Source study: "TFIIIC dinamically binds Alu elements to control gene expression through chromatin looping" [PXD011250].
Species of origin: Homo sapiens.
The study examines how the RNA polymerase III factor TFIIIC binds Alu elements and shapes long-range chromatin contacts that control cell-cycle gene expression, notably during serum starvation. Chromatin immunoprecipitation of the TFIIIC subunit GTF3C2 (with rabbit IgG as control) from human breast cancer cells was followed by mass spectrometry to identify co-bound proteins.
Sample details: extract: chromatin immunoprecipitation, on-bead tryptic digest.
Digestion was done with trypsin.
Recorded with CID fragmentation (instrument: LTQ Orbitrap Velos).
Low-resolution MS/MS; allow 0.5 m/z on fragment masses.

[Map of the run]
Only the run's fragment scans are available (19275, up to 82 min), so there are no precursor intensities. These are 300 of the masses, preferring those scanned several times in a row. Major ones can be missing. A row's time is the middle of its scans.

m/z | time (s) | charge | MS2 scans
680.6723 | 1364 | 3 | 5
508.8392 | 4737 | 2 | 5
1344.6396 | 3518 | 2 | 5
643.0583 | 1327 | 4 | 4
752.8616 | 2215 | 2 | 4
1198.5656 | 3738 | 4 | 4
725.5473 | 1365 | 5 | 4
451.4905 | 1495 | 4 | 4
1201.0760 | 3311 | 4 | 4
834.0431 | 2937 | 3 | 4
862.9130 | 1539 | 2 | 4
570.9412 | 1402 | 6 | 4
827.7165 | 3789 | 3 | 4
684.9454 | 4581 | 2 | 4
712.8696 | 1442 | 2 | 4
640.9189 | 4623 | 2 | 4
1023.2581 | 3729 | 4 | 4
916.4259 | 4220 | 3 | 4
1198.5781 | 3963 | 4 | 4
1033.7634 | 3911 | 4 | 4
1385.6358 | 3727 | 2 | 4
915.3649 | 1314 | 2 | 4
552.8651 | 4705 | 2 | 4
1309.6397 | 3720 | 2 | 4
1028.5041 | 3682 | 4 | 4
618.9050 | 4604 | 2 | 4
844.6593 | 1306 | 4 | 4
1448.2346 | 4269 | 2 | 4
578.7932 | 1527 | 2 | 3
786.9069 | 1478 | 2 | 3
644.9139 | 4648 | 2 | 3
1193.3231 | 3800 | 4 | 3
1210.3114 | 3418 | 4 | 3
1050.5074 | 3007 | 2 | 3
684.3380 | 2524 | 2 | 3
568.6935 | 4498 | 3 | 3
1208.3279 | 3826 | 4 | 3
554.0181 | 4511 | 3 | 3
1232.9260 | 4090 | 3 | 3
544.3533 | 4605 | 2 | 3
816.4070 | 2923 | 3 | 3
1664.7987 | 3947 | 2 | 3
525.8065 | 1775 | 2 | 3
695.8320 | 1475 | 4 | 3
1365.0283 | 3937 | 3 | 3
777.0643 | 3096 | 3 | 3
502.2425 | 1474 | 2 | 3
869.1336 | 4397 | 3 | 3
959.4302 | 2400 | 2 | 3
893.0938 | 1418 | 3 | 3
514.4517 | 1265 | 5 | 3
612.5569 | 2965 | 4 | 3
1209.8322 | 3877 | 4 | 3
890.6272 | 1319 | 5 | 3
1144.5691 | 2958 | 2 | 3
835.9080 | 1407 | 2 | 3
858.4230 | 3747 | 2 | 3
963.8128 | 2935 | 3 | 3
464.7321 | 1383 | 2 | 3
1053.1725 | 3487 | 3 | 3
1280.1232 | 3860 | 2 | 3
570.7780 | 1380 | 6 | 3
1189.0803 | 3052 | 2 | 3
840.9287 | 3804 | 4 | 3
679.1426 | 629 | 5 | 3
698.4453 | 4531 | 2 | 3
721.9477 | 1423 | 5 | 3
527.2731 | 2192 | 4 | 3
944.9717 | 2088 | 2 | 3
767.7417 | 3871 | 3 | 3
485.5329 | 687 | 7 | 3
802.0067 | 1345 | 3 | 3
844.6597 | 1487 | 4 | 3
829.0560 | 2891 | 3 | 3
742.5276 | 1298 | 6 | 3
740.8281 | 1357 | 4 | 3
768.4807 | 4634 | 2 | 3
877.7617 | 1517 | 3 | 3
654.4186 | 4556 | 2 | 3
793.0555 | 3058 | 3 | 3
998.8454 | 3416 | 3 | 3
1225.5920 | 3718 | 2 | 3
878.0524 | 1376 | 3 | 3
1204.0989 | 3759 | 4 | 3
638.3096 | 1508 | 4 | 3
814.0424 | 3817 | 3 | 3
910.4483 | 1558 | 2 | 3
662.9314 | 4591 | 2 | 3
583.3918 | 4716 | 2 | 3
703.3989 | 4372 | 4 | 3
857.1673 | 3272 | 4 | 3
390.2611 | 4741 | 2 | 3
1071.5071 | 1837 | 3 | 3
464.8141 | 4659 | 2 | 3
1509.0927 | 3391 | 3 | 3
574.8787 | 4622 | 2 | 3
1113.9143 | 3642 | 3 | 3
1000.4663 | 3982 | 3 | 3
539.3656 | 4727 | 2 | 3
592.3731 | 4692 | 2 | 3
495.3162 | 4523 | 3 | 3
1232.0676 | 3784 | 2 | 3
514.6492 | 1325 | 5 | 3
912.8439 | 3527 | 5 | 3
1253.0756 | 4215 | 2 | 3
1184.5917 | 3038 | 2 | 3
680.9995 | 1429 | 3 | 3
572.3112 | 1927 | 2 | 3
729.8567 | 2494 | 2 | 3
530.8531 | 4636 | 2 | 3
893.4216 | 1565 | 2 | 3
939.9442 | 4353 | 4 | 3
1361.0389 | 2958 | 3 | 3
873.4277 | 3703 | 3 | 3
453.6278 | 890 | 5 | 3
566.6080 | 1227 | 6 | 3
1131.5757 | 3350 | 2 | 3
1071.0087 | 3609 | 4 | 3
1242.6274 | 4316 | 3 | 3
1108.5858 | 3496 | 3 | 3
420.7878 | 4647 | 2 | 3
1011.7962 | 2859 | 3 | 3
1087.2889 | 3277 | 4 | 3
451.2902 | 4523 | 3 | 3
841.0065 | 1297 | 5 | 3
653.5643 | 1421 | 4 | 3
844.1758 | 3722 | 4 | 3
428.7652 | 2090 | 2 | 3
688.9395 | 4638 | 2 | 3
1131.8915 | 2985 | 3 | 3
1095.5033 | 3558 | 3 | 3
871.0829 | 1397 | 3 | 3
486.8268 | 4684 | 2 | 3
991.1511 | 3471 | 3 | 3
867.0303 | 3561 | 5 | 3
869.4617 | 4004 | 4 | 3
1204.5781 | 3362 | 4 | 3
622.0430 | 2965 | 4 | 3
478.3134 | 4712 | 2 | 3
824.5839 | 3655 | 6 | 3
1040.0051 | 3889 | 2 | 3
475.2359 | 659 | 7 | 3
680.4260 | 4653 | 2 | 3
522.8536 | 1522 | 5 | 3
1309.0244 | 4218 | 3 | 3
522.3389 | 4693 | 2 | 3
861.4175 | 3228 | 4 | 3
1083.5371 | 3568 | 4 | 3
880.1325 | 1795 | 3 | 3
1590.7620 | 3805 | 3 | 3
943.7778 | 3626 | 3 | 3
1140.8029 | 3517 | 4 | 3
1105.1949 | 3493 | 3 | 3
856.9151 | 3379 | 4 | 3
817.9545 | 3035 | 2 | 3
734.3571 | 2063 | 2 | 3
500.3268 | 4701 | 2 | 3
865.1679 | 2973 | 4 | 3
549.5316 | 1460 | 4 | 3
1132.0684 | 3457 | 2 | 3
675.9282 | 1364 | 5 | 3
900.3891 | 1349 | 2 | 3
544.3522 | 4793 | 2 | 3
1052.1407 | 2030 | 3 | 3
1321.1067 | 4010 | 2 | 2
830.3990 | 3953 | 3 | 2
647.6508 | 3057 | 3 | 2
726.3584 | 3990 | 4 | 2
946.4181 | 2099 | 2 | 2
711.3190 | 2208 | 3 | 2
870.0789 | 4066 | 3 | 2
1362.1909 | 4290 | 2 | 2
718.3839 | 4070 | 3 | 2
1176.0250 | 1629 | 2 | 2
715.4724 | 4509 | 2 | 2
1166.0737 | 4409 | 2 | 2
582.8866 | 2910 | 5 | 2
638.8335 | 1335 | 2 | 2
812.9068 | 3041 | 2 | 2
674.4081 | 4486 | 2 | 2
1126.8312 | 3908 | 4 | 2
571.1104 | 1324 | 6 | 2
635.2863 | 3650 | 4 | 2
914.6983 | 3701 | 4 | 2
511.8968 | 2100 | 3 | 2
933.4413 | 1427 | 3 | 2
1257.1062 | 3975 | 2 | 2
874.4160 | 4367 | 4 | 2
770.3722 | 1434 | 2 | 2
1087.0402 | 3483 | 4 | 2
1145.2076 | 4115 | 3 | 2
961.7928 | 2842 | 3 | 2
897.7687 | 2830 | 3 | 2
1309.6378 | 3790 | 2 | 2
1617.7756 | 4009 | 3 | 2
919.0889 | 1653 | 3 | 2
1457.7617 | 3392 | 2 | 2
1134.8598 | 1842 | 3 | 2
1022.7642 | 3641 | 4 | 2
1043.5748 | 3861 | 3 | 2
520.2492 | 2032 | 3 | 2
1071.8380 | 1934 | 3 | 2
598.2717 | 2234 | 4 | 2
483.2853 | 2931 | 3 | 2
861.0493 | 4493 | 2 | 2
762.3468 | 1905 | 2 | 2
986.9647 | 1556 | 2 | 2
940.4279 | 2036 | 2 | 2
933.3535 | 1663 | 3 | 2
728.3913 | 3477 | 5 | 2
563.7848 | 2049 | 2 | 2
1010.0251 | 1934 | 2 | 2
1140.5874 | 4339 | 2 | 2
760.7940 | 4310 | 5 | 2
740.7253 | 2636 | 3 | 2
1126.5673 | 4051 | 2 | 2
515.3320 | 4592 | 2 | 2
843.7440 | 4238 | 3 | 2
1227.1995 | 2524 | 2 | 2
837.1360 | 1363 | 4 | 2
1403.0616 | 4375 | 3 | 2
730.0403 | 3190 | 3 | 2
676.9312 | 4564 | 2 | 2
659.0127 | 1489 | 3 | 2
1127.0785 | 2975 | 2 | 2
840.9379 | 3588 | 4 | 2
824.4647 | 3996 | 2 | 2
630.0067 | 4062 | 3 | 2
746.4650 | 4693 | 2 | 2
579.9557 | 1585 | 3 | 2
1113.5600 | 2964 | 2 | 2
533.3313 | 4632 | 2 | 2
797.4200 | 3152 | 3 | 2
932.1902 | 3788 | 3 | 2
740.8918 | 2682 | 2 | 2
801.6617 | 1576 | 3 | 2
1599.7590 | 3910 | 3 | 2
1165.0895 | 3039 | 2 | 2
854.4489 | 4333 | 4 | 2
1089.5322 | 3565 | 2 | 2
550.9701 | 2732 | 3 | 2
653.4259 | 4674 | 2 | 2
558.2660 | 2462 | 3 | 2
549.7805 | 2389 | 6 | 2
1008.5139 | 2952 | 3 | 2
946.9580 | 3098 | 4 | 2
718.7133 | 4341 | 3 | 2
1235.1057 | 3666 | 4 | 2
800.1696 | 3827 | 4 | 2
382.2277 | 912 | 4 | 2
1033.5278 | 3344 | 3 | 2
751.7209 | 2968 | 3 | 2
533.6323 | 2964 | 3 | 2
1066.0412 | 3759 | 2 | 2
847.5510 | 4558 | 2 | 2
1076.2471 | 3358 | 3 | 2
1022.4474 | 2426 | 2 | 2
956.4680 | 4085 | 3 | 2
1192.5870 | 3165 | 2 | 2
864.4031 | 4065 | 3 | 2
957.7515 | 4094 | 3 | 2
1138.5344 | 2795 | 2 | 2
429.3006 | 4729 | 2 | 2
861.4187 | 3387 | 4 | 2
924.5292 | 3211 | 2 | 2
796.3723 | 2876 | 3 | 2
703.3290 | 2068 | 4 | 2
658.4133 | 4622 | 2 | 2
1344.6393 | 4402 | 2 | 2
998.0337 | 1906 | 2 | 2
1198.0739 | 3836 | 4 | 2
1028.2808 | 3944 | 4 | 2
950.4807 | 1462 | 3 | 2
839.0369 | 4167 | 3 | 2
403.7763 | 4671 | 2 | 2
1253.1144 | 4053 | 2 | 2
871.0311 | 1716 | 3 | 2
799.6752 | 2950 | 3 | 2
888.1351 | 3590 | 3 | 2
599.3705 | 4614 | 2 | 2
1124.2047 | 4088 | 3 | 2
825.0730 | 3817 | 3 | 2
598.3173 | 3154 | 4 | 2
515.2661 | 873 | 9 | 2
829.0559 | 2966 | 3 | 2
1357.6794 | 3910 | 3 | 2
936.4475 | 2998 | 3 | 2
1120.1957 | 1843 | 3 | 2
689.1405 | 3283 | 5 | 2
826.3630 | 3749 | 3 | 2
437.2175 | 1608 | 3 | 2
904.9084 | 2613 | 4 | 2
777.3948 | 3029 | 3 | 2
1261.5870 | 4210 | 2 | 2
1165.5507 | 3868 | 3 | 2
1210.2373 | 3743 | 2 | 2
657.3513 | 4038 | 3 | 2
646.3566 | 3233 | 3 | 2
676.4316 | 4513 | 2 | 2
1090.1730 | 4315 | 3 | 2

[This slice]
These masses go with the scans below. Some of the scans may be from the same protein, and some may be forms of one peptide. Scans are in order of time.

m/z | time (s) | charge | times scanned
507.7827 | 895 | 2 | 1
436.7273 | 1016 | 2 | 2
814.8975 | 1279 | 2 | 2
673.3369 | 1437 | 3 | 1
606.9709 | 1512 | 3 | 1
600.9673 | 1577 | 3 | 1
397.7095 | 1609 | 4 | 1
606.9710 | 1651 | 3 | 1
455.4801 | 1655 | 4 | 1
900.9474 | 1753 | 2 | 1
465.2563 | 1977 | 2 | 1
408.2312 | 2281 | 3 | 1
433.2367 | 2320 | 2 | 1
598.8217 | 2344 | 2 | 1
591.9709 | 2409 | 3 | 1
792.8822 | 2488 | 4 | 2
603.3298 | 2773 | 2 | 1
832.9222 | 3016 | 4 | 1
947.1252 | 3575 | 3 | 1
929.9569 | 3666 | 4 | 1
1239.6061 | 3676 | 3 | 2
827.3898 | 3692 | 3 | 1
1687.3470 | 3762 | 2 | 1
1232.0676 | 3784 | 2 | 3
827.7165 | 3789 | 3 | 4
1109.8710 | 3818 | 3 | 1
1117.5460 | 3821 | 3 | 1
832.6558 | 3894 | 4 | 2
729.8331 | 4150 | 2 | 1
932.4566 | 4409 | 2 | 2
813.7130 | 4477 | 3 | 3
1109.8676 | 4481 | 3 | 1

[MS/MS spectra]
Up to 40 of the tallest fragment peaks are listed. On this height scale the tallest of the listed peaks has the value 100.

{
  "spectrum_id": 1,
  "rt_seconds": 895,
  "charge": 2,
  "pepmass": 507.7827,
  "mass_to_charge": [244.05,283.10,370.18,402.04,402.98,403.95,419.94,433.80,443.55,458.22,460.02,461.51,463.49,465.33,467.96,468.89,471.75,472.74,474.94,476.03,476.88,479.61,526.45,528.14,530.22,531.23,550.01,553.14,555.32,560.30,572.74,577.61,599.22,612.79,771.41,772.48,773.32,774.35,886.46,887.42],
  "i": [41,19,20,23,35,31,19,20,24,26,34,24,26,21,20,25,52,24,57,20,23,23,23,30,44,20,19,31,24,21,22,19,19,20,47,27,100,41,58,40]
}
Identified fragments:
  244.05 y2
  530.22 y5
  773.32 y7
  886.46 y8
  771.41 b7
  555.32 b5-NH3
  531.23 y5 iso1
  772.48 b7 iso1
  774.35 y7 iso1
  887.42 y8 iso1
Leading candidate: KLNESQAPK (99%)

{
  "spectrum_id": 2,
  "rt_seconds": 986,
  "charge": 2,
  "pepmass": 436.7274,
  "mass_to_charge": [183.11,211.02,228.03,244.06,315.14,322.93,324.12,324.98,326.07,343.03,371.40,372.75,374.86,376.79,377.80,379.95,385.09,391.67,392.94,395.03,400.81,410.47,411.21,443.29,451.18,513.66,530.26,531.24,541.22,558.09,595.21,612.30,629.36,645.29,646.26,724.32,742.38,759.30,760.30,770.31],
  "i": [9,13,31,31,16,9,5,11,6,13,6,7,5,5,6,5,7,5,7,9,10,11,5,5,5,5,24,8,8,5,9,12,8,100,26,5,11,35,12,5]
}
Identified fragments:
  244.06 y2
  443.29 y4
  530.26 y5
  645.29 y6
  759.30 y7
  228.03 b2
  343.03 b3
  558.09 b5
  629.36 b6
  211.02 b2-NH3
  324.98 b3-H2O
  541.22 b5-NH3
  612.30 b6-NH3
  315.14 y3 or a3
  531.24 y5 iso1
  646.26 y6 iso1
  760.30 y7 iso1
Leading candidate: LNDSQAPK (99%)

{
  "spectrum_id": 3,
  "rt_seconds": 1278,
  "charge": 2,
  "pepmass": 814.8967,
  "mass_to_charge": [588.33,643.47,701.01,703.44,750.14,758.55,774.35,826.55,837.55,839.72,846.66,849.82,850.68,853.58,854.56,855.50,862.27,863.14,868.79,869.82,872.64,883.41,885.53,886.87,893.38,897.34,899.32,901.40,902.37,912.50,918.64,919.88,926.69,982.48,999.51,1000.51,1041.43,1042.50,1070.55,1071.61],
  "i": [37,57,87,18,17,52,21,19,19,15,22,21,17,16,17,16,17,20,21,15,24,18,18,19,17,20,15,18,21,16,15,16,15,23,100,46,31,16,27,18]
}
Identified fragments:
  588.33 y5
  703.44 y6
  774.35 y7
  902.37 y8
  999.51 y9
  1070.55 y10
  643.47 y12 2+
  701.01 y13 2+
  758.55 y14 2+
  1041.43 b10
  982.48 y9-NH3
  1000.51 y9 iso1
  1042.50 b10 iso1
  1071.61 y10 iso1
Leading candidate: LN[+0.9840]DSQAPKADAQQNK (90%)

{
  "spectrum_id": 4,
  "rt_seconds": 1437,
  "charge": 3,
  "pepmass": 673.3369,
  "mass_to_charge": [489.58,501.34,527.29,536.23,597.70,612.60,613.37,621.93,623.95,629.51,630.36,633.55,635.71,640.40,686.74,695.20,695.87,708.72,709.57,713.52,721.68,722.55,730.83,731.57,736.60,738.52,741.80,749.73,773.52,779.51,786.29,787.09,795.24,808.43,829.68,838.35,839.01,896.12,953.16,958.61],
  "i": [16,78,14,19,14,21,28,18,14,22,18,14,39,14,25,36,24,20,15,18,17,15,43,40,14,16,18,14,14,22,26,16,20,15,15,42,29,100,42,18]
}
Identified fragments:
  536.23 y4
  779.51 y6
  695.20 y12 2+
  730.83 y13 2+
  795.24 y14 2+
  838.35 y15 2+
  896.12 y16 2+
  953.16 y17 2+
  635.71 y17 3+
  629.51 b6
Leading candidate: LNDSQAPKADAQQN[+0.9840]KFNK (75%); alternatively LNDSQAPKADAQQNKFN[+0.9840]K (10%); alternatively LNDSQAPKADAQQ[+0.9840]NKFNK (10%)
Localization is not certain.

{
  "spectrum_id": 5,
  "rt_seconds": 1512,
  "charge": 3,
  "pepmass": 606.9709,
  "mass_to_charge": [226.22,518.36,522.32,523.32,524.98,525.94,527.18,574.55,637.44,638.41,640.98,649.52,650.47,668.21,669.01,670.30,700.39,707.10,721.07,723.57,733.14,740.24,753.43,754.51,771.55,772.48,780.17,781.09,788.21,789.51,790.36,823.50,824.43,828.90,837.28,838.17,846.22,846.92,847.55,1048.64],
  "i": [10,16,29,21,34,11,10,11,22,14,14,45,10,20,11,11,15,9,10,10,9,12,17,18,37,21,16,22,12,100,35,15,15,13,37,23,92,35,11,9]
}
Identified fragments:
  522.32 y4
  637.44 y5
  823.50 y7
  1048.64 y9
  524.98 y9 2+
  668.21 y12 2+
  789.51 y14 2+
  846.22 y15 2+
  700.39 b6
  771.55 b7
  649.52 b12 2+
  780.17 b14 2+
  837.28 b15 2+
  723.57 y13-H2O 2+
  753.43 b7-H2O
  754.51 b7-NH3
  772.48 b7 iso1
Leading candidate: KLNESQAPKADN[+0.9840]NFNK (90%); alternatively KLNESQAPKADNNFN[+0.9840]K (5%)
Localization is not certain.

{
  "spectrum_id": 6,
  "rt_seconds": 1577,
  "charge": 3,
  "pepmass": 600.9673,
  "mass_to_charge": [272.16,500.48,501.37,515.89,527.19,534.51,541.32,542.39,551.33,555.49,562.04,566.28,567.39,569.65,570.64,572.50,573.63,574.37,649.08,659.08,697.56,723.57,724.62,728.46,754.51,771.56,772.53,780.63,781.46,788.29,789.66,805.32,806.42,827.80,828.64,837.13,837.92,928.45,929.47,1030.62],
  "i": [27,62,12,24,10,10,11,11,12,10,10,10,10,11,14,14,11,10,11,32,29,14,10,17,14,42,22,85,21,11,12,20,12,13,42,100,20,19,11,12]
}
Identified fragments:
  805.32 y7
  1030.62 y9
  515.89 y9 2+
  551.33 y10 2+
  659.08 y12 2+
  723.57 y13 2+
  780.63 y14 2+
  837.13 y15 2+
  572.50 b5
  771.56 b7
  534.51 b10 2+
  649.08 b12 2+
  697.56 b13 2+
  555.49 b5-NH3
  754.51 b7-NH3
  772.53 b7 iso1
  806.42 y7 iso1
Leading candidate: KLNESQAPKADNN[-17.0265]FNK (40%); alternatively KLNESQAPKADN[-17.0265]NFNK (20%); alternatively KLNESQAPKADNNFN[-17.0265]K (15%)
Localization is not certain.

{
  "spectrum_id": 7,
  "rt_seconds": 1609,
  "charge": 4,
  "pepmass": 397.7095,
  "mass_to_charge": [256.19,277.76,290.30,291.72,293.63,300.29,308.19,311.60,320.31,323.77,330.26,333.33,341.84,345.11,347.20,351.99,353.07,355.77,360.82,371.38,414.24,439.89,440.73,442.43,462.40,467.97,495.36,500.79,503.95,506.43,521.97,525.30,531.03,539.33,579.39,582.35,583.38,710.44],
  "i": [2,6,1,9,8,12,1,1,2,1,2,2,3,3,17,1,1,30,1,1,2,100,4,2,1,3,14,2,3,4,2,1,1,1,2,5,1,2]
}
Identified fragments:
  503.95 y9 2+
  414.24 b4
  256.19 b5 2+
  582.35 b6
  291.72 b6 2+
  355.77 b7 2+ or y6 2+
  439.89 y8 2+ or b9 2+
  583.38 b6 iso1
Leading candidate: ADRAPAQPAMHAVPR (99%)

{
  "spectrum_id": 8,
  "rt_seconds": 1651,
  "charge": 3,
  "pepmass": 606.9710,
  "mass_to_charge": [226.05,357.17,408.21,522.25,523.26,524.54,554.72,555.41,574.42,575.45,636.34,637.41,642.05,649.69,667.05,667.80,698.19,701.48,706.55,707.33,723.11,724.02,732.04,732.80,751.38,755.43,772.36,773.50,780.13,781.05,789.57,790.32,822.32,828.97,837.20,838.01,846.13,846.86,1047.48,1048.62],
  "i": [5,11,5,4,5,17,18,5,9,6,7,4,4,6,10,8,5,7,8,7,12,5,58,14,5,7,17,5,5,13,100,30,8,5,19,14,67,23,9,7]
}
The same precursor as scan 5, but 2 min later. A modification may sit on another residue here, which would move the fragments between the two sites. Recurring here: that scan's y4, y9 2+, y14 2+ and y15 2+.
Identified fragments:
  408.21 y3
  522.25 y4
  636.34 y5
  751.38 y6
  822.32 y7
  1047.48 y9
  524.54 y9 2+
  732.04 y13 2+
  789.57 y14 2+
  846.13 y15 2+
  357.17 b3
  772.36 b7
  706.55 b13 2+
  755.43 b7-NH3
  837.20 b15 2+ or y15-H2O 2+
  773.50 b7 iso1
  1048.62 y9 iso1
Leading candidate: KLN[+0.9840]ESQAPKADNNFNK (90%); alternatively KLNESQ[+0.9840]APKADNNFNK (10%)
Localization is not certain.

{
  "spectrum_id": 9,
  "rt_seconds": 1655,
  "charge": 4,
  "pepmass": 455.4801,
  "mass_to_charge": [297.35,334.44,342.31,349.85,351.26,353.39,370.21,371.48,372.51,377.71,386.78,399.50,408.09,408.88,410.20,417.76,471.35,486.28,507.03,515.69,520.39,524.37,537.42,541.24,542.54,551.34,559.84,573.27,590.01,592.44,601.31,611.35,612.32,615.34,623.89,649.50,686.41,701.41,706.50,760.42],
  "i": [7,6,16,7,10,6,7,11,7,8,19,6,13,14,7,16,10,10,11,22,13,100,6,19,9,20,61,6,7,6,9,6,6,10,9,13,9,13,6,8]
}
Same neutral mass as scan 8, in a different charge state and at about the same time. Shared peaks include that scan's b13 2+, y3 and y9 2+.
Identified fragments:
  408.09 y3
  524.37 y9 2+
  559.84 y10 2+
  623.89 y11 2+
  486.28 b4
  573.27 b5
  701.41 b6
  386.78 b7 2+
  592.44 b11 2+
  649.50 b12 2+
  706.50 b13 2+
Leading candidate: KLN[+0.9840]ESQAPKADNNFNK (90%)

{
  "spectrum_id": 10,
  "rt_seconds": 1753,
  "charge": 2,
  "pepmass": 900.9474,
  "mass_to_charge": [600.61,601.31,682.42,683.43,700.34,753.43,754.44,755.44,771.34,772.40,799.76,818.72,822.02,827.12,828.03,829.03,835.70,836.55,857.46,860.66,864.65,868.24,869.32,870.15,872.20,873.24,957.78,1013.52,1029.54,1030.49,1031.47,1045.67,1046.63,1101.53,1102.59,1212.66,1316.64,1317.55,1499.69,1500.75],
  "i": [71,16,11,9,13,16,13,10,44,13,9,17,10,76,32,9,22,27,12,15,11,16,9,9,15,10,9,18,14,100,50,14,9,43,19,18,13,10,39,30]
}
Identified fragments:
  1030.49 y9
  1101.53 y10
  1316.64 y12
  700.34 b6
  771.34 b7
  601.31 y5-H2O
  682.42 b6-H2O
  753.43 b7-H2O
  772.40 b7 iso1
  1031.47 y9 iso1
  1102.59 y10 iso1
  1317.55 y12 iso1
Leading candidate: KLNESQAPKADN[-17.0265]NFNK (10%); alternatively KLNESQAPKADNN[-17.0265]FNK (10%); alternatively KLNESQAPKADNNFN[-17.0265]K (10%)
Localization is not certain.

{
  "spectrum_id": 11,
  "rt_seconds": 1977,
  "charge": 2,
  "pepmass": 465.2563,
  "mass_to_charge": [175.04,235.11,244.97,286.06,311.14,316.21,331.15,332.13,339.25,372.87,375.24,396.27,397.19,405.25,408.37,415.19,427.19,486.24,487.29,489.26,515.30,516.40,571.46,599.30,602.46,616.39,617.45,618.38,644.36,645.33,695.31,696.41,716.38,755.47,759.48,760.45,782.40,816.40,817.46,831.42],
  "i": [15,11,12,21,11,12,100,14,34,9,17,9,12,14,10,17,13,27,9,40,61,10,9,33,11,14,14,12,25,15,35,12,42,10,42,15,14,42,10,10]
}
Identified fragments:
  175.04 y1
  331.15 y3
  515.30 y5
  644.36 y6
  759.48 y7
  816.40 y8
  286.06 b3
  415.19 b4
  486.24 b5
  599.30 b6
  755.47 b8
  397.19 b4-H2O
  487.29 b5 iso1
  516.40 y5 iso1
  760.45 y7 iso1
  817.46 y8 iso1
Leading candidate: LGDEAIGVR (99%)

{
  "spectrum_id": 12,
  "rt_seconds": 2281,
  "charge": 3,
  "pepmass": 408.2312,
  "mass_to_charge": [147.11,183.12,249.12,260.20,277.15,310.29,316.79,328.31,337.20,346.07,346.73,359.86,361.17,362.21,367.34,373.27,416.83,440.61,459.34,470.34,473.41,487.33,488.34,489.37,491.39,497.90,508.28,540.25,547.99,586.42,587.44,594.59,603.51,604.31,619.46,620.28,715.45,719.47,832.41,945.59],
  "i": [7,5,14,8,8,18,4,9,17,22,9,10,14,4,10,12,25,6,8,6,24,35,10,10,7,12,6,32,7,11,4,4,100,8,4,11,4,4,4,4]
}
Identified fragments:
  147.11 y1
  260.20 y2
  373.27 y3
  487.33 y4
  586.42 y5
  715.45 y6
  491.39 y8 2+
  547.99 y9 2+
  508.28 b4
  470.34 y4-NH3
  361.17 b3-H2O
  620.28 b5-NH3
  310.29 b5-H2O 2+
  832.41 b7-H2O
  416.83 b7-H2O 2+
  473.41 b8-H2O 2+
  359.86 b6-H2O 2+ or y9-H2O 3+
  488.34 y4 iso1
  587.44 y5 iso1
Leading candidate: QLHEEVNLLK (99%)

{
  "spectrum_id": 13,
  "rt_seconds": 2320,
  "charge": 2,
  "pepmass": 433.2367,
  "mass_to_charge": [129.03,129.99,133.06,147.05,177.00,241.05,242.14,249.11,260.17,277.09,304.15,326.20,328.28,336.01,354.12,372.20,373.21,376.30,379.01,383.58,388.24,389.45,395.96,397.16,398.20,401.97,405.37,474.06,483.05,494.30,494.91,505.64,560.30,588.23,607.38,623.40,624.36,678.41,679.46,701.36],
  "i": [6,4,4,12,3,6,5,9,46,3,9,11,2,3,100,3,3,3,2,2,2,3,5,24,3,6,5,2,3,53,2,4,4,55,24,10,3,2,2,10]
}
Identified fragments:
  147.05 y1
  260.17 y2
  494.30 y4
  607.38 y5
  304.15 y5 2+
  372.20 b3
  129.03 y1-H2O
  241.05 b2-H2O
  354.12 b3-H2O
  588.23 b5-H2O
  701.36 b6-H2O
Leading candidate: EELAYLK (70%)

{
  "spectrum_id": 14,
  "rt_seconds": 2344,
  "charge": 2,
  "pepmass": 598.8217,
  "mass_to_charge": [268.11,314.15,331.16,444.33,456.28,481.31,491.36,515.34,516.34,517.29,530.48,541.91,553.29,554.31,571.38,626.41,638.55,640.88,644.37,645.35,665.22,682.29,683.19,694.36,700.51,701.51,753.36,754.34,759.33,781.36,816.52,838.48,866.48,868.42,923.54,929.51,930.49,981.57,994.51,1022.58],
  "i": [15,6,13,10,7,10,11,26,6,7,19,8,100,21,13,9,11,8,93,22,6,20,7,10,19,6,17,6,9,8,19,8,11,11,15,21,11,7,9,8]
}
Compared with scan 11, this peptide measures about 267.13 Da heavier. The peaks in common include scan 11's y3, y5, y6, y7 and y8. Moved by the same mass: scan 11's b3 to 553.29 (b5 here), b4 to 682.29 (b6 here), b5 to 753.36 (b7 here), b6 to 866.48 (b8 here), b8 to 1022.58 (b10 here).
Identified fragments:
  331.16 y3
  444.33 y4
  515.34 y5
  644.37 y6
  759.33 y7
  816.52 y8
  929.51 y9
  268.11 b2
  553.29 b5
  682.29 b6
  753.36 b7
  866.48 b8
  923.54 b9
  1022.58 b10
  314.15 y3-NH3
  626.41 y6-H2O
  456.28 y9-H2O 2+
  665.22 b6-NH3
  838.48 a8
  994.51 a10
  516.34 y5 iso1
  554.31 b5 iso1
  645.35 y6 iso1
  683.19 b6 iso1
  754.34 b7 iso1
  930.49 y9 iso1
Leading candidate: [-17.0265]-QRLGDEAIGVR (99%)

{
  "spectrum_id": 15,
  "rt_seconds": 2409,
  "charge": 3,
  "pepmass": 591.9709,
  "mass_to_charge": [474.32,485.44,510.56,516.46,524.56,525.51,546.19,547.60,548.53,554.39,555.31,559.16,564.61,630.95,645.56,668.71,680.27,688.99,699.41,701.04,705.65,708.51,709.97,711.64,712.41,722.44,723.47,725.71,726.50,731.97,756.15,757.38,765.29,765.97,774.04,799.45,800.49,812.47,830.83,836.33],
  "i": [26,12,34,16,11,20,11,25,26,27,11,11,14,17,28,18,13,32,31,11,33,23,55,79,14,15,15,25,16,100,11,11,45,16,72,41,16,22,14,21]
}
Identified fragments:
  699.41 y6
  812.47 y7
  645.56 y11 2+
  709.97 y12 2+
  774.04 y13 2+
  830.83 y14 2+
Leading candidate: LNQELNHILSGHENR (99%)

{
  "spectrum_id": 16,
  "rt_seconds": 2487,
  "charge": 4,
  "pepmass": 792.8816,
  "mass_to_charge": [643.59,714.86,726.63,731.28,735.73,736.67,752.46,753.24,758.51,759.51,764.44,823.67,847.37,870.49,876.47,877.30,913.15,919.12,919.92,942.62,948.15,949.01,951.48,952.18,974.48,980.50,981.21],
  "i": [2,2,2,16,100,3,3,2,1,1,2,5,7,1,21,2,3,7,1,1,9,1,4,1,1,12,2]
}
Identified fragments:
  714.86 y20 3+
  823.67 y23 3+
  876.47 y25 3+
  948.15 y27 3+
  980.50 y28 3+
Leading candidate: DDPSQSANVLGEAQKLNDSQAPKADAQQN[+0.9840]K (20%); alternatively DDPSQSANVLGEAQKLN[+0.9840]DSQAPKADAQQNK (20%); alternatively DDPSQSAN[+0.9840]VLGEAQKLNDSQAPKADAQQNK (15%); alternatively DDPSQSANVLGEAQKLNDSQ[+0.9840]APKADAQQNK (5%)
Localization is not certain.

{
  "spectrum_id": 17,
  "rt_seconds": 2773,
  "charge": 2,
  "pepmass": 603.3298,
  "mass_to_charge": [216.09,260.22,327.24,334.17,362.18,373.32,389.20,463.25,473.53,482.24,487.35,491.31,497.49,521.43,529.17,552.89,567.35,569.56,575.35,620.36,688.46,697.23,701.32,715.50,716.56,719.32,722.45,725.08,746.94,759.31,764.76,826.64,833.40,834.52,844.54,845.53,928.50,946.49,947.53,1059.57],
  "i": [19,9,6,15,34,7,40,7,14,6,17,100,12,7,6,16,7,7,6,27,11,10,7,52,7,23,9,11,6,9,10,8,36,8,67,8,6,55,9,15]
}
Against scan 12, the neutral mass is about 17.03 Da lighter. Shared peaks include scan 12's y2, y3, y4 and y6.
Identified fragments:
  260.22 y2
  373.32 y3
  487.35 y4
  715.50 y6
  844.54 y7
  362.18 b3
  620.36 b5
  719.32 b6
  833.40 b7
  946.49 b8
  1059.57 b9
  826.64 y7-H2O
  482.24 y8-H2O 2+
  701.32 b6-H2O
  928.50 b8-H2O
  334.17 a3
  463.25 a4
  491.31 b4 or y8 2+
  716.56 y6 iso1
  834.52 b7 iso1
  845.53 y7 iso1
  947.53 b8 iso1
Leading candidate: [-17.0265]-QLHEEVNLLK (99%)

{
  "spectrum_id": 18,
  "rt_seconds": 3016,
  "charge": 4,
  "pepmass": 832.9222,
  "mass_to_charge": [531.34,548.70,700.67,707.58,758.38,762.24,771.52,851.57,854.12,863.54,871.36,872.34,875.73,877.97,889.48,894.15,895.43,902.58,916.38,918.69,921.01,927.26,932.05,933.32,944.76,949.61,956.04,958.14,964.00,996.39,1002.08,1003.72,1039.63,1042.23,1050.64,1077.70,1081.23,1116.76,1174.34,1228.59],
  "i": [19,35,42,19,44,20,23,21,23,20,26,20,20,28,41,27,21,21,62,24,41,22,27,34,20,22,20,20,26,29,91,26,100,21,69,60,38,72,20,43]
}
Identified fragments:
  700.67 y6
  771.52 y7
  1116.76 y12
  548.70 b11 2+
  877.97 b18 2+
  1077.70 b11-H2O
Leading candidate: GPSPRPPATAYDAPASAFGSSLLGSGGSAFAPPLR via the M+1 peak (25%)

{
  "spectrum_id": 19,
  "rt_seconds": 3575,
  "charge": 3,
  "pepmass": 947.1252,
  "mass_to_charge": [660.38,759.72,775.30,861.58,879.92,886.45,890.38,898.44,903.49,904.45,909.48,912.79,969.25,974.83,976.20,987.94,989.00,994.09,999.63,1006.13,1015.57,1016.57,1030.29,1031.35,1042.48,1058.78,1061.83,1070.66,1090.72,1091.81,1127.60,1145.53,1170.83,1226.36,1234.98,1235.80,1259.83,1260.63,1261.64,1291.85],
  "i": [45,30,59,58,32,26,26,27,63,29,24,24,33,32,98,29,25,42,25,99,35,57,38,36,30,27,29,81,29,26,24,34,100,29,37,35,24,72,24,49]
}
Identified fragments:
  660.38 y5
  775.30 y6
  903.49 y7
  1016.57 y8
  1145.53 y9
  1260.63 y10
  759.72 y13 2+
  879.92 y15 2+
  1006.13 y17 2+
  1070.66 y18 2+
  1170.83 y20 2+
  1234.98 y21 2+
  1291.85 y22 2+
  861.58 y22 3+
  912.79 b16 2+
  969.25 b17 2+
  1090.72 b19 2+
  886.45 y7-NH3
  1259.83 b22-H2O 2+
  904.45 y7 iso1
  1261.64 y10 iso1
Leading candidate: EQIESLEHDLQASVDELQDVKEER (99%)

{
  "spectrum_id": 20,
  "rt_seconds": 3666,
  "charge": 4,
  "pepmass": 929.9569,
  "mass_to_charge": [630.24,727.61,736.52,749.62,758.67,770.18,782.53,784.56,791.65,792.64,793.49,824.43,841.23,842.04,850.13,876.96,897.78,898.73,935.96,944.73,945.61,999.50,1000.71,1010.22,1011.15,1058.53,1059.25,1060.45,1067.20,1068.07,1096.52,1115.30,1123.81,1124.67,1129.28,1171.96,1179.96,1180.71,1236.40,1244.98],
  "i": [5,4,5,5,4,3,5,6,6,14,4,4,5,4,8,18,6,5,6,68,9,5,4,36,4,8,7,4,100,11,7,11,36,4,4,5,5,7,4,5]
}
Identified fragments:
  792.64 y7
  944.73 y16 2+
  1010.22 y17 2+
  1067.20 y18 2+
  1123.81 y19 2+
  850.13 b14 2+
  793.49 y7 iso1
Leading candidate: FNKDQQSAFYEILNMPNLNEEQRN[+0.9840]GFIQSLK (55%); alternatively FNKDQQSAFYEILNMPNLNEEQRNGFIQ[+0.9840]SLK (15%); alternatively FNKDQQSAFYEILNMPNLN[+0.9840]EEQRNGFIQSLK (5%)
Localization is not certain.

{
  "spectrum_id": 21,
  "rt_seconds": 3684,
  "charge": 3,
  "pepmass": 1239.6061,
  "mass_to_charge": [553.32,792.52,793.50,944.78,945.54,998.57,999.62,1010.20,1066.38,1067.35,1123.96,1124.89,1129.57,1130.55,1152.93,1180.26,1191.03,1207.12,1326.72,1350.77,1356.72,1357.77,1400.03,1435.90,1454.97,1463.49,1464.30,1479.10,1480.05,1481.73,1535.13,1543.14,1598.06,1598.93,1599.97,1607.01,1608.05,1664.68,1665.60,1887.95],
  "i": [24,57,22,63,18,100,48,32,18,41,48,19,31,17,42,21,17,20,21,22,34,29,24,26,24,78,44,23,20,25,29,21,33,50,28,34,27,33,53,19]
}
Identified fragments:
  792.52 y7
  1887.95 y16
  944.78 y16 2+
  1010.20 y17 2+
  1067.35 y18 2+
  1123.96 y19 2+
  1180.26 y20 2+
  1400.03 y23 2+
  1479.10 y25 2+
  1543.14 y26 2+
  1607.01 y27 2+
  1664.68 y28 2+
  1152.93 y29 3+
  1066.38 b9
  1463.49 b24 2+
  793.50 y7 iso1
Leading candidate: FNKDQQSAFYEILNMPNLNEEQRN[+0.9840]GFIQSLK (75%); alternatively FNKDQQSAFYEILNMPNLN[+0.9840]EEQRNGFIQSLK (5%)
Localization is not certain.

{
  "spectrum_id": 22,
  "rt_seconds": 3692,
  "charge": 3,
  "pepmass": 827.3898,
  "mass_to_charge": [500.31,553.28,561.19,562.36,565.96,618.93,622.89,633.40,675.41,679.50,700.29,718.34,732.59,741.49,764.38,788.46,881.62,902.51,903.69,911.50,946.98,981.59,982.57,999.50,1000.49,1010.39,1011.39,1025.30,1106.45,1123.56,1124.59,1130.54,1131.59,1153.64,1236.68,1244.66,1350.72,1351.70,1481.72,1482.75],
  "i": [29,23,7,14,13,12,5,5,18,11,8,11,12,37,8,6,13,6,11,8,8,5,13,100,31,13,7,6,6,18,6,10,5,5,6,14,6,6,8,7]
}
Identified fragments:
  561.19 y4
  675.41 y5
  788.46 y6
  902.51 y7
  999.50 y8
  1130.54 y9
  565.96 y9 2+
  1244.66 y10
  622.89 y10 2+
  679.50 y11 2+
  718.34 b6
  1010.39 b8
  1123.56 b9
  562.36 b9 2+
  1236.68 b10
  618.93 b10 2+
  1350.72 b11
  1481.72 b12
  741.49 b12 2+
  903.69 b15 2+
  1025.30 b17 2+
  1153.64 b19 2+
  981.59 y8-H2O
  553.28 b5-H2O
  700.29 b6-H2O
  1106.45 b9-NH3
  732.59 b12-H2O 2+
  500.31 b4 or y8 2+
  1000.49 y8 iso1
  1011.39 b8 iso1
  1124.59 b9 iso1
  1131.59 y9 iso1
  1482.75 b12 iso1
Leading candidate: EQQNAFYEILNMPNLNEEQR (99%)

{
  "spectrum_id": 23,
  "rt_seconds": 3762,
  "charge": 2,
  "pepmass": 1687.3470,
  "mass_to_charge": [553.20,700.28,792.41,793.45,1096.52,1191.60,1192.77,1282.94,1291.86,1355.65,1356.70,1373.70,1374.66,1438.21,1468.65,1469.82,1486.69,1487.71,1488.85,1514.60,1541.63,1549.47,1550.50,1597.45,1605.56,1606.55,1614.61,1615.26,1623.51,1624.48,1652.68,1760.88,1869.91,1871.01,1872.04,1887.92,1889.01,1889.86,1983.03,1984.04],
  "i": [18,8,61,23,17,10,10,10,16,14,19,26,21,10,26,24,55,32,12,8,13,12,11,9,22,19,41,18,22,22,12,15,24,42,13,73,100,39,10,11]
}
Identified fragments:
  792.41 y7
  1191.60 y10
  1887.92 y16
  1438.21 y24 2+
  1373.70 b11
  1486.69 b12
  1291.86 b21 2+
  1614.61 b27 2+
  1869.91 y16-H2O
  1983.03 y17-H2O
  553.20 b5-H2O
  700.28 b6-H2O
  1355.65 b11-H2O
  1356.70 b11-NH3
  1468.65 b12-H2O
  793.45 y7 iso1
  1192.77 y10 iso1
  1374.66 b11 iso1
  1487.71 b12 iso1
  1889.01 y16 iso1
  1984.04 y17-H2O iso1
Leading candidate: EQQNAFYEILHLPNLNEEQRN[+0.9840]GFIQSLK (80%)

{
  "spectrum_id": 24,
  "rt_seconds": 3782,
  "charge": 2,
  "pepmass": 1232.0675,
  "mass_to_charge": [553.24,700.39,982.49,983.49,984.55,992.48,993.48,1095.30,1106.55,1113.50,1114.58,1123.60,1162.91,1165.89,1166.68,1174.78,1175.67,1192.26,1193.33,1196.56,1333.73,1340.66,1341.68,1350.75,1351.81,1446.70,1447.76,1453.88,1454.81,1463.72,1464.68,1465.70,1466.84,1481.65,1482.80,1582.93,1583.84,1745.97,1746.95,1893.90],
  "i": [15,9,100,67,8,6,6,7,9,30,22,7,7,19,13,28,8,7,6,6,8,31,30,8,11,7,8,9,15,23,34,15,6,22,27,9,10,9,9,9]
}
Identified fragments:
  982.49 y8
  1113.50 y9
  1340.66 y11
  1453.88 y12
  1582.93 y13
  1745.97 y14
  1123.60 b9
  1350.75 b11
  1481.65 b12
  553.24 b5-H2O
  700.39 b6-H2O
  992.48 b8-H2O
  993.48 b8-NH3
  1106.55 b9-NH3
  1333.73 b11-NH3
  1463.72 b12-H2O
  1464.68 b12-NH3
  983.49 y8 iso1
  1114.58 y9 iso1
  1341.68 y11 iso1
  1465.70 b12-NH3 iso1
  1583.84 y13 iso1
  1746.95 y14 iso1
Leading candidate: EQQNAFYEILNMPNLN[-17.0265]EEQR (15%); alternatively EQQNAFYEILNMPNLNEEQ[-17.0265]R (10%); alternatively EQQNAFYEILNMPN[-17.0265]LNEEQR (10%)
Localization is not certain.

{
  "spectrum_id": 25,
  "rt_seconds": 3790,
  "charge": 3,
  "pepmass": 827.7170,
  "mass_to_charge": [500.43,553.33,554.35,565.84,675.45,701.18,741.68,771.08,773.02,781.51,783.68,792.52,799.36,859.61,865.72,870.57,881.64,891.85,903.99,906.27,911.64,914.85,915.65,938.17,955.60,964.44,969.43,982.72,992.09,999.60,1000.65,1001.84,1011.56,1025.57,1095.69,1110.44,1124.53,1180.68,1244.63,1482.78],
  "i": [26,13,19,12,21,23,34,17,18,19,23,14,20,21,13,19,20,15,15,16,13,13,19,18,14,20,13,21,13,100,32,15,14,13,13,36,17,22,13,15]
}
Compared with scan 22, the neutral mass is about 0.98 Da heavier. Shared peaks include scan 22's b12 2+, b15 2+, b17 2+, y5, y8, y9 2+ and y10.
Identified fragments:
  675.45 y5
  999.60 y8
  500.43 y8 2+
  565.84 y9 2+
  1244.63 y10
  955.60 y15 2+
  1011.56 b8
  1124.53 b9
  1482.78 b12
  741.68 b12 2+
  903.99 b15 2+
  1025.57 b17 2+
  554.35 b5-H2O
  781.51 b13-H2O 2+
  1000.65 y8 iso1
Leading candidate: EQQN[+0.9840]AFYEILNMPNLNEEQR (55%); alternatively EQ[+0.9840]QNAFYEILNMPNLNEEQR (20%); alternatively EQQ[+0.9840]NAFYEILNMPNLNEEQR (15%)
Localization is not certain.

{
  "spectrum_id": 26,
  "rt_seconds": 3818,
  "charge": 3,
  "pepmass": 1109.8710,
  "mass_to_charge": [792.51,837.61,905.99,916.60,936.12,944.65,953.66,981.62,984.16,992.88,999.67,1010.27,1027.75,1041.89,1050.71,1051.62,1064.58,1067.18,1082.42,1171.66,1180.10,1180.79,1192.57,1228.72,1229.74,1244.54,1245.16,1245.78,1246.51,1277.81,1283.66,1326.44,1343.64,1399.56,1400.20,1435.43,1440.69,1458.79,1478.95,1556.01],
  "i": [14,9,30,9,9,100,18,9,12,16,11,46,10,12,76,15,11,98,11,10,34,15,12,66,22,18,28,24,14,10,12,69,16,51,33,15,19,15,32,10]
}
Identified fragments:
  792.51 y7
  944.65 y16 2+
  1010.27 y17 2+
  1067.18 y18 2+
  1180.10 y20 2+
  1244.54 y21 2+
  1326.44 y22 2+
  1399.56 y23 2+
  1435.43 y24 2+
  1478.95 y25 2+
  1082.42 b9
  1440.69 b12
Leading candidate: DQQSAFYEILNMPNLNEEQRN[+0.9840]GFIQSLK (70%); alternatively DQQSAFYEILNMPNLN[+0.9840]EEQRNGFIQSLK (10%); alternatively DQQSAFYEILNMPN[+0.9840]LNEEQRNGFIQSLK (10%)
Localization is not certain.

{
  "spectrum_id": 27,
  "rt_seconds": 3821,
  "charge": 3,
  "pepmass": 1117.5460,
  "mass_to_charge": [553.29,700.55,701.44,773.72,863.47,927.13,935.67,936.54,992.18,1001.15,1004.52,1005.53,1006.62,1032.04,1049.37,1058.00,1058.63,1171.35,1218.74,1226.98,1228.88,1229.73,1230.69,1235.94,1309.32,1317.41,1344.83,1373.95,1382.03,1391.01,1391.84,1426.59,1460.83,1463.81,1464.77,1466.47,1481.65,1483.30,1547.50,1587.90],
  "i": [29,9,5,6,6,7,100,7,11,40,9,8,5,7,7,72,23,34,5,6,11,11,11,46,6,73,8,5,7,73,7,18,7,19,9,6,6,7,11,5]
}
Identified fragments:
  773.72 y13 2+
  935.67 y16 2+
  1001.15 y17 2+
  1058.00 y18 2+
  1171.35 y20 2+
  1235.94 y21 2+
  1317.41 y22 2+
  1391.01 y23 2+
  1426.59 y24 2+
  1483.30 y25 2+
  1547.50 y26 2+
  1032.04 y26 3+
  1481.65 b12
  992.18 y17-H2O 2+
  553.29 b5-H2O
  863.47 b7-H2O
  1463.81 b12-H2O
  1464.77 b12-H2O iso1
Leading candidate: EQQNAFYEILNMPNLNEEQRN[-17.0265]GFIQSLK (10%); alternatively EQQNAFYEILNMPNLN[-17.0265]EEQRNGFIQSLK (10%); alternatively EQQNAFYEILNMPNLNEEQ[-17.0265]RNGFIQSLK (10%); alternatively EQQNAFYEILNMPN[-17.0265]LNEEQRNGFIQSLK (5%)
Localization is not certain.

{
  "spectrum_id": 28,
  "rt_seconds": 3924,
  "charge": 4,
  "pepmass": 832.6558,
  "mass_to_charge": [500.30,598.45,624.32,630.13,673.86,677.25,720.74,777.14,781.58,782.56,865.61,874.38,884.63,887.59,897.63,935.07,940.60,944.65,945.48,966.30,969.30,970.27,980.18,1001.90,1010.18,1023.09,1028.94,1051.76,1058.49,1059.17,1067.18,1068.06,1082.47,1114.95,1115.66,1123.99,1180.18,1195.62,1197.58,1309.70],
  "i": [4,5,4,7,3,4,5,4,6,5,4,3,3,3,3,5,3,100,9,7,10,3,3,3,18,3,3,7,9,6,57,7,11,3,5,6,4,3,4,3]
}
Identified fragments:
  944.65 y16 2+
  1010.18 y17 2+
  1067.18 y18 2+
  1180.18 y20 2+
  677.25 b6
  969.30 b8
  1082.47 b9
  1195.62 b10
  1309.70 b11
  1058.49 y18-NH3 2+ or y18-H2O 2+
  970.27 b8 iso1
Leading candidate: DQQSAFYEILNMPNLNEEQRN[+0.9840]GFIQSLK (50%); alternatively DQQSAFYEILNMPNLN[+0.9840]EEQRNGFIQSLK (15%); alternatively DQQSAFYEILNMPN[+0.9840]LNEEQRNGFIQSLK (15%)
Localization is not certain.

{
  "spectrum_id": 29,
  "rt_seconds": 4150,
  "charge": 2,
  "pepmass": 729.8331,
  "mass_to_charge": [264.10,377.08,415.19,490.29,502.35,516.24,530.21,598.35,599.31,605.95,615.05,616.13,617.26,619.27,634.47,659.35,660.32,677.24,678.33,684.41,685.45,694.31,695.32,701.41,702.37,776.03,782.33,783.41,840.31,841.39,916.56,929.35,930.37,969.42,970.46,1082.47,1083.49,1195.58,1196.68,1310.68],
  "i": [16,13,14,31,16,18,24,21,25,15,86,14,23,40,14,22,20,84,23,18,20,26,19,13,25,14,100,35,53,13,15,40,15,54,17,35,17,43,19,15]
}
Identified fragments:
  264.10 y2
  377.08 y3
  490.29 y4
  619.27 y5
  782.33 y6
  929.35 y7
  530.21 b5
  677.24 b6
  840.31 b7
  969.42 b8
  1082.47 b9
  1195.58 b10
  659.35 b6-H2O
  678.33 b6 iso1
  783.41 y6 iso1
  841.39 b7 iso1
  930.37 y7 iso1
  970.46 b8 iso1
  1083.49 b9 iso1
  1196.68 b10 iso1
Leading candidate: DQQSAFYEILNM (99%)

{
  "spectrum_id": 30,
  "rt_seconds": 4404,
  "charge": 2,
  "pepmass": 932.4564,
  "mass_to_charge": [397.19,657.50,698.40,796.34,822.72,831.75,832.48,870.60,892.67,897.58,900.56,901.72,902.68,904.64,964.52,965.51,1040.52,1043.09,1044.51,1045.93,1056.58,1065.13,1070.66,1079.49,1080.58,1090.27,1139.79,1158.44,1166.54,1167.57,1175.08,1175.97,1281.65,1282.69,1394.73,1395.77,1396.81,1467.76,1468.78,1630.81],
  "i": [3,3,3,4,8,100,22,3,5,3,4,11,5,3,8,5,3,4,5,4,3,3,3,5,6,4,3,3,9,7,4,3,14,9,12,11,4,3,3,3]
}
Identified fragments: no ion series assigned
Leading candidate: no peptide assigned

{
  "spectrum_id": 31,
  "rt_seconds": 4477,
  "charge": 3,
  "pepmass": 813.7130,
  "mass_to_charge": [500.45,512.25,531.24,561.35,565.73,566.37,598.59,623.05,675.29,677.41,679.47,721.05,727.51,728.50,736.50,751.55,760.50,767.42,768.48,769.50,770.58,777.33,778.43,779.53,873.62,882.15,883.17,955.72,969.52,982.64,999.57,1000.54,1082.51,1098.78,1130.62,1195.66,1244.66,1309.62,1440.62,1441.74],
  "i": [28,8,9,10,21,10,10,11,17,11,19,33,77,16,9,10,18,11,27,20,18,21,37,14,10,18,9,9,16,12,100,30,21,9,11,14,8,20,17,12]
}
Relative to scan 29, the neutral mass is about 980.47 Da heavier. Recurring here: that scan's b6, b8, b9 and b10. Moved by the same mass: that scan's y2 to 1244.66 (y10 here).
Identified fragments:
  561.35 y4
  675.29 y5
  999.57 y8
  500.45 y8 2+
  1130.62 y9
  1244.66 y10
  623.05 y10 2+
  679.47 y11 2+
  882.15 y14 2+
  955.72 y15 2+
  1098.78 y18 2+
  677.41 b6
  969.52 b8
  1082.51 b9
  1195.66 b10
  598.59 b10 2+
  1309.62 b11
  1440.62 b12
  721.05 b12 2+
  512.25 b5-H2O
  760.50 b13-H2O 2+
  1000.54 y8 iso1
  1441.74 b12 iso1
Leading candidate: DQQSAFYEILNMPNLNEEQR (99%)

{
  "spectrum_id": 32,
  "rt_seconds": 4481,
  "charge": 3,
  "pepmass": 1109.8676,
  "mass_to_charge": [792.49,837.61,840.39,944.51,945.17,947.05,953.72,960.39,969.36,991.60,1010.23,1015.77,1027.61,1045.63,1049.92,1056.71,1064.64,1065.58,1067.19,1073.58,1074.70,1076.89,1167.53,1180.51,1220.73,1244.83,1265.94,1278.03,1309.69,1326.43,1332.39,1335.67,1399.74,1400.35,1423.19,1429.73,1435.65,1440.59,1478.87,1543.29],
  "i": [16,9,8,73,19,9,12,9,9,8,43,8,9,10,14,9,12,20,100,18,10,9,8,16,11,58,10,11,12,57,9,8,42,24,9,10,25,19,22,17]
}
Relative to scan 31, this peptide measures about 888.46 Da heavier. Shared peaks include that scan's b8, b11 and b12. Moved by the same mass, divided by the ion's charge: scan 31's y8 2+ to 944.51 (y16 2+ here), y10 2+ to 1067.19 (y18 2+ here), y14 2+ to 1326.43 (y22 2+ here), y15 2+ to 1399.74 (y23 2+ here).
Identified fragments:
  792.49 y7
  944.51 y16 2+
  1010.23 y17 2+
  1067.19 y18 2+
  1180.51 y20 2+
  1244.83 y21 2+
  1326.43 y22 2+
  1399.74 y23 2+
  1435.65 y24 2+
  1478.87 y25 2+
  840.39 b7
  969.36 b8
  1309.69 b11
  1440.59 b12
  1045.63 y9-H2O
  1167.53 a10
Leading candidate: DQQSAFYEILNMPNLNEEQRN[+0.9840]GFIQSLK (70%); alternatively DQQSAFYEILNMPNLN[+0.9840]EEQRNGFIQSLK (5%); alternatively DQQSAFYEILNMPN[+0.9840]LNEEQRNGFIQSLK (5%)
Localization is not certain.

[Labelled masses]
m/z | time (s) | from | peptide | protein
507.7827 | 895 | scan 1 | KLNESQAPK | spa of Staphylococcus aureus, a contaminant
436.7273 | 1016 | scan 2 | LNDSQAPK | spa of Staphylococcus aureus, a contaminant
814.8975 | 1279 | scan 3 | LN[+0.9840]DSQAPKADAQQNK | spa of Staphylococcus aureus, a contaminant
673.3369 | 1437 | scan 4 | LNDSQAPKADAQQN[+0.9840]KFNK (site uncertain) | spa of Staphylococcus aureus, a contaminant
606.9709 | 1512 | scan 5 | KLNESQAPKADN[+0.9840]NFNK (site uncertain) | spa of Staphylococcus aureus, a contaminant
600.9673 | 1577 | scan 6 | KLNESQAPKADNN[-17.0265]FNK (only a guess) | spa of Staphylococcus aureus, a contaminant, if the peptide is right
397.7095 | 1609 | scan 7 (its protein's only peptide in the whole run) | ADRAPAQPAMHAVPR | FBXL18 (rests on one peptide)
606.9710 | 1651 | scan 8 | KLN[+0.9840]ESQAPKADNNFNK (site uncertain) | spa of Staphylococcus aureus, a contaminant
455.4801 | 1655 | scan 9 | KLN[+0.9840]ESQAPKADNNFNK | spa of Staphylococcus aureus, a contaminant
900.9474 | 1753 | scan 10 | KLNESQAPKADN[-17.0265]NFNK (only a guess) | spa of Staphylococcus aureus, a contaminant, if the peptide is right
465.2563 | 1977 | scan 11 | LGDEAIGVR | CCDC149
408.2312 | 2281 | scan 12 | QLHEEVNLLK | CCDC149
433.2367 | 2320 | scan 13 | EELAYLK (uncertain) | -
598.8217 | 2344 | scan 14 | [-17.0265]-QRLGDEAIGVR | CCDC149
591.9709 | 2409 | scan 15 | LNQELNHILSGHENR | CCDC149
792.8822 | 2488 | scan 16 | DDPSQSANVLGEAQKLNDSQAPKADAQQN[+0.9840]K (only a guess) | spa of Staphylococcus aureus, a contaminant, if the peptide is right
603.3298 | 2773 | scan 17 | [-17.0265]-QLHEEVNLLK | CCDC149
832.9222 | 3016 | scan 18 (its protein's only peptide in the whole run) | GPSPRPPATAYDAPASAFGSSLLGSGGSAFAPPLR via the M+1 peak (only a guess) | PPP1R13L, if the peptide is right (rests on one peptide)
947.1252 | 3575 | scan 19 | EQIESLEHDLQASVDELQDVKEER | CCDC149
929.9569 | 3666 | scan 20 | FNKDQQSAFYEILNMPNLNEEQRN[+0.9840]GFIQSLK (uncertain) | spa of Staphylococcus aureus, a contaminant, if the peptide is right
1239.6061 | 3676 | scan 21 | FNKDQQSAFYEILNMPNLNEEQRN[+0.9840]GFIQSLK (uncertain) | spa of Staphylococcus aureus, a contaminant, if the peptide is right
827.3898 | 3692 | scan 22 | EQQNAFYEILNMPNLNEEQR | spa of Staphylococcus aureus, a contaminant
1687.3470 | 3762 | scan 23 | EQQNAFYEILHLPNLNEEQRN[+0.9840]GFIQSLK (uncertain) | spa of Staphylococcus aureus, a contaminant, if the peptide is right
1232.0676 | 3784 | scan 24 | EQQNAFYEILNMPNLN[-17.0265]EEQR (only a guess) | spa of Staphylococcus aureus, a contaminant, if the peptide is right
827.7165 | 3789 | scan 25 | EQQN[+0.9840]AFYEILNMPNLNEEQR (site uncertain) | spa of Staphylococcus aureus, a contaminant
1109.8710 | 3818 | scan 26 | DQQSAFYEILNMPNLNEEQRN[+0.9840]GFIQSLK (site uncertain) | spa of Staphylococcus aureus, a contaminant
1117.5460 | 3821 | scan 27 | EQQNAFYEILNMPNLNEEQRN[-17.0265]GFIQSLK (only a guess) | spa of Staphylococcus aureus, a contaminant, if the peptide is right
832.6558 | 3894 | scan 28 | DQQSAFYEILNMPNLNEEQRN[+0.9840]GFIQSLK (uncertain) | spa of Staphylococcus aureus, a contaminant, if the peptide is right
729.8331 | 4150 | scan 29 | DQQSAFYEILNM | spa of Staphylococcus aureus, a contaminant
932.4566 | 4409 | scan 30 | unknown | -
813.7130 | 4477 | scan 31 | DQQSAFYEILNMPNLNEEQR | spa of Staphylococcus aureus, a contaminant
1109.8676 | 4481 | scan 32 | DQQSAFYEILNMPNLNEEQRN[+0.9840]GFIQSLK (site uncertain) | spa of Staphylococcus aureus, a contaminant

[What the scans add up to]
- Scans 1, 2, 3, 4, 5, 8, 9, 22, 25, 26, 29, 31 and 32: 9 peptides of Immunoglobulin G-binding protein A (spa, P38507, Staphylococcus aureus), a common contaminant. These scans cover residues 85-130 and 145-180 of its 508 residues. Scans 6, 10, 16, 20, 21, 23, 24, 27 and 28 may belong here too.
- Scans 11, 12, 14, 15, 17 and 19: 5 peptides of Coiled-coil domain-containing protein 149 (CCDC149, Q6ZUS6). These scans cover residues 78-88, 107-130, 140-154 and 174-183 of its 474 residues.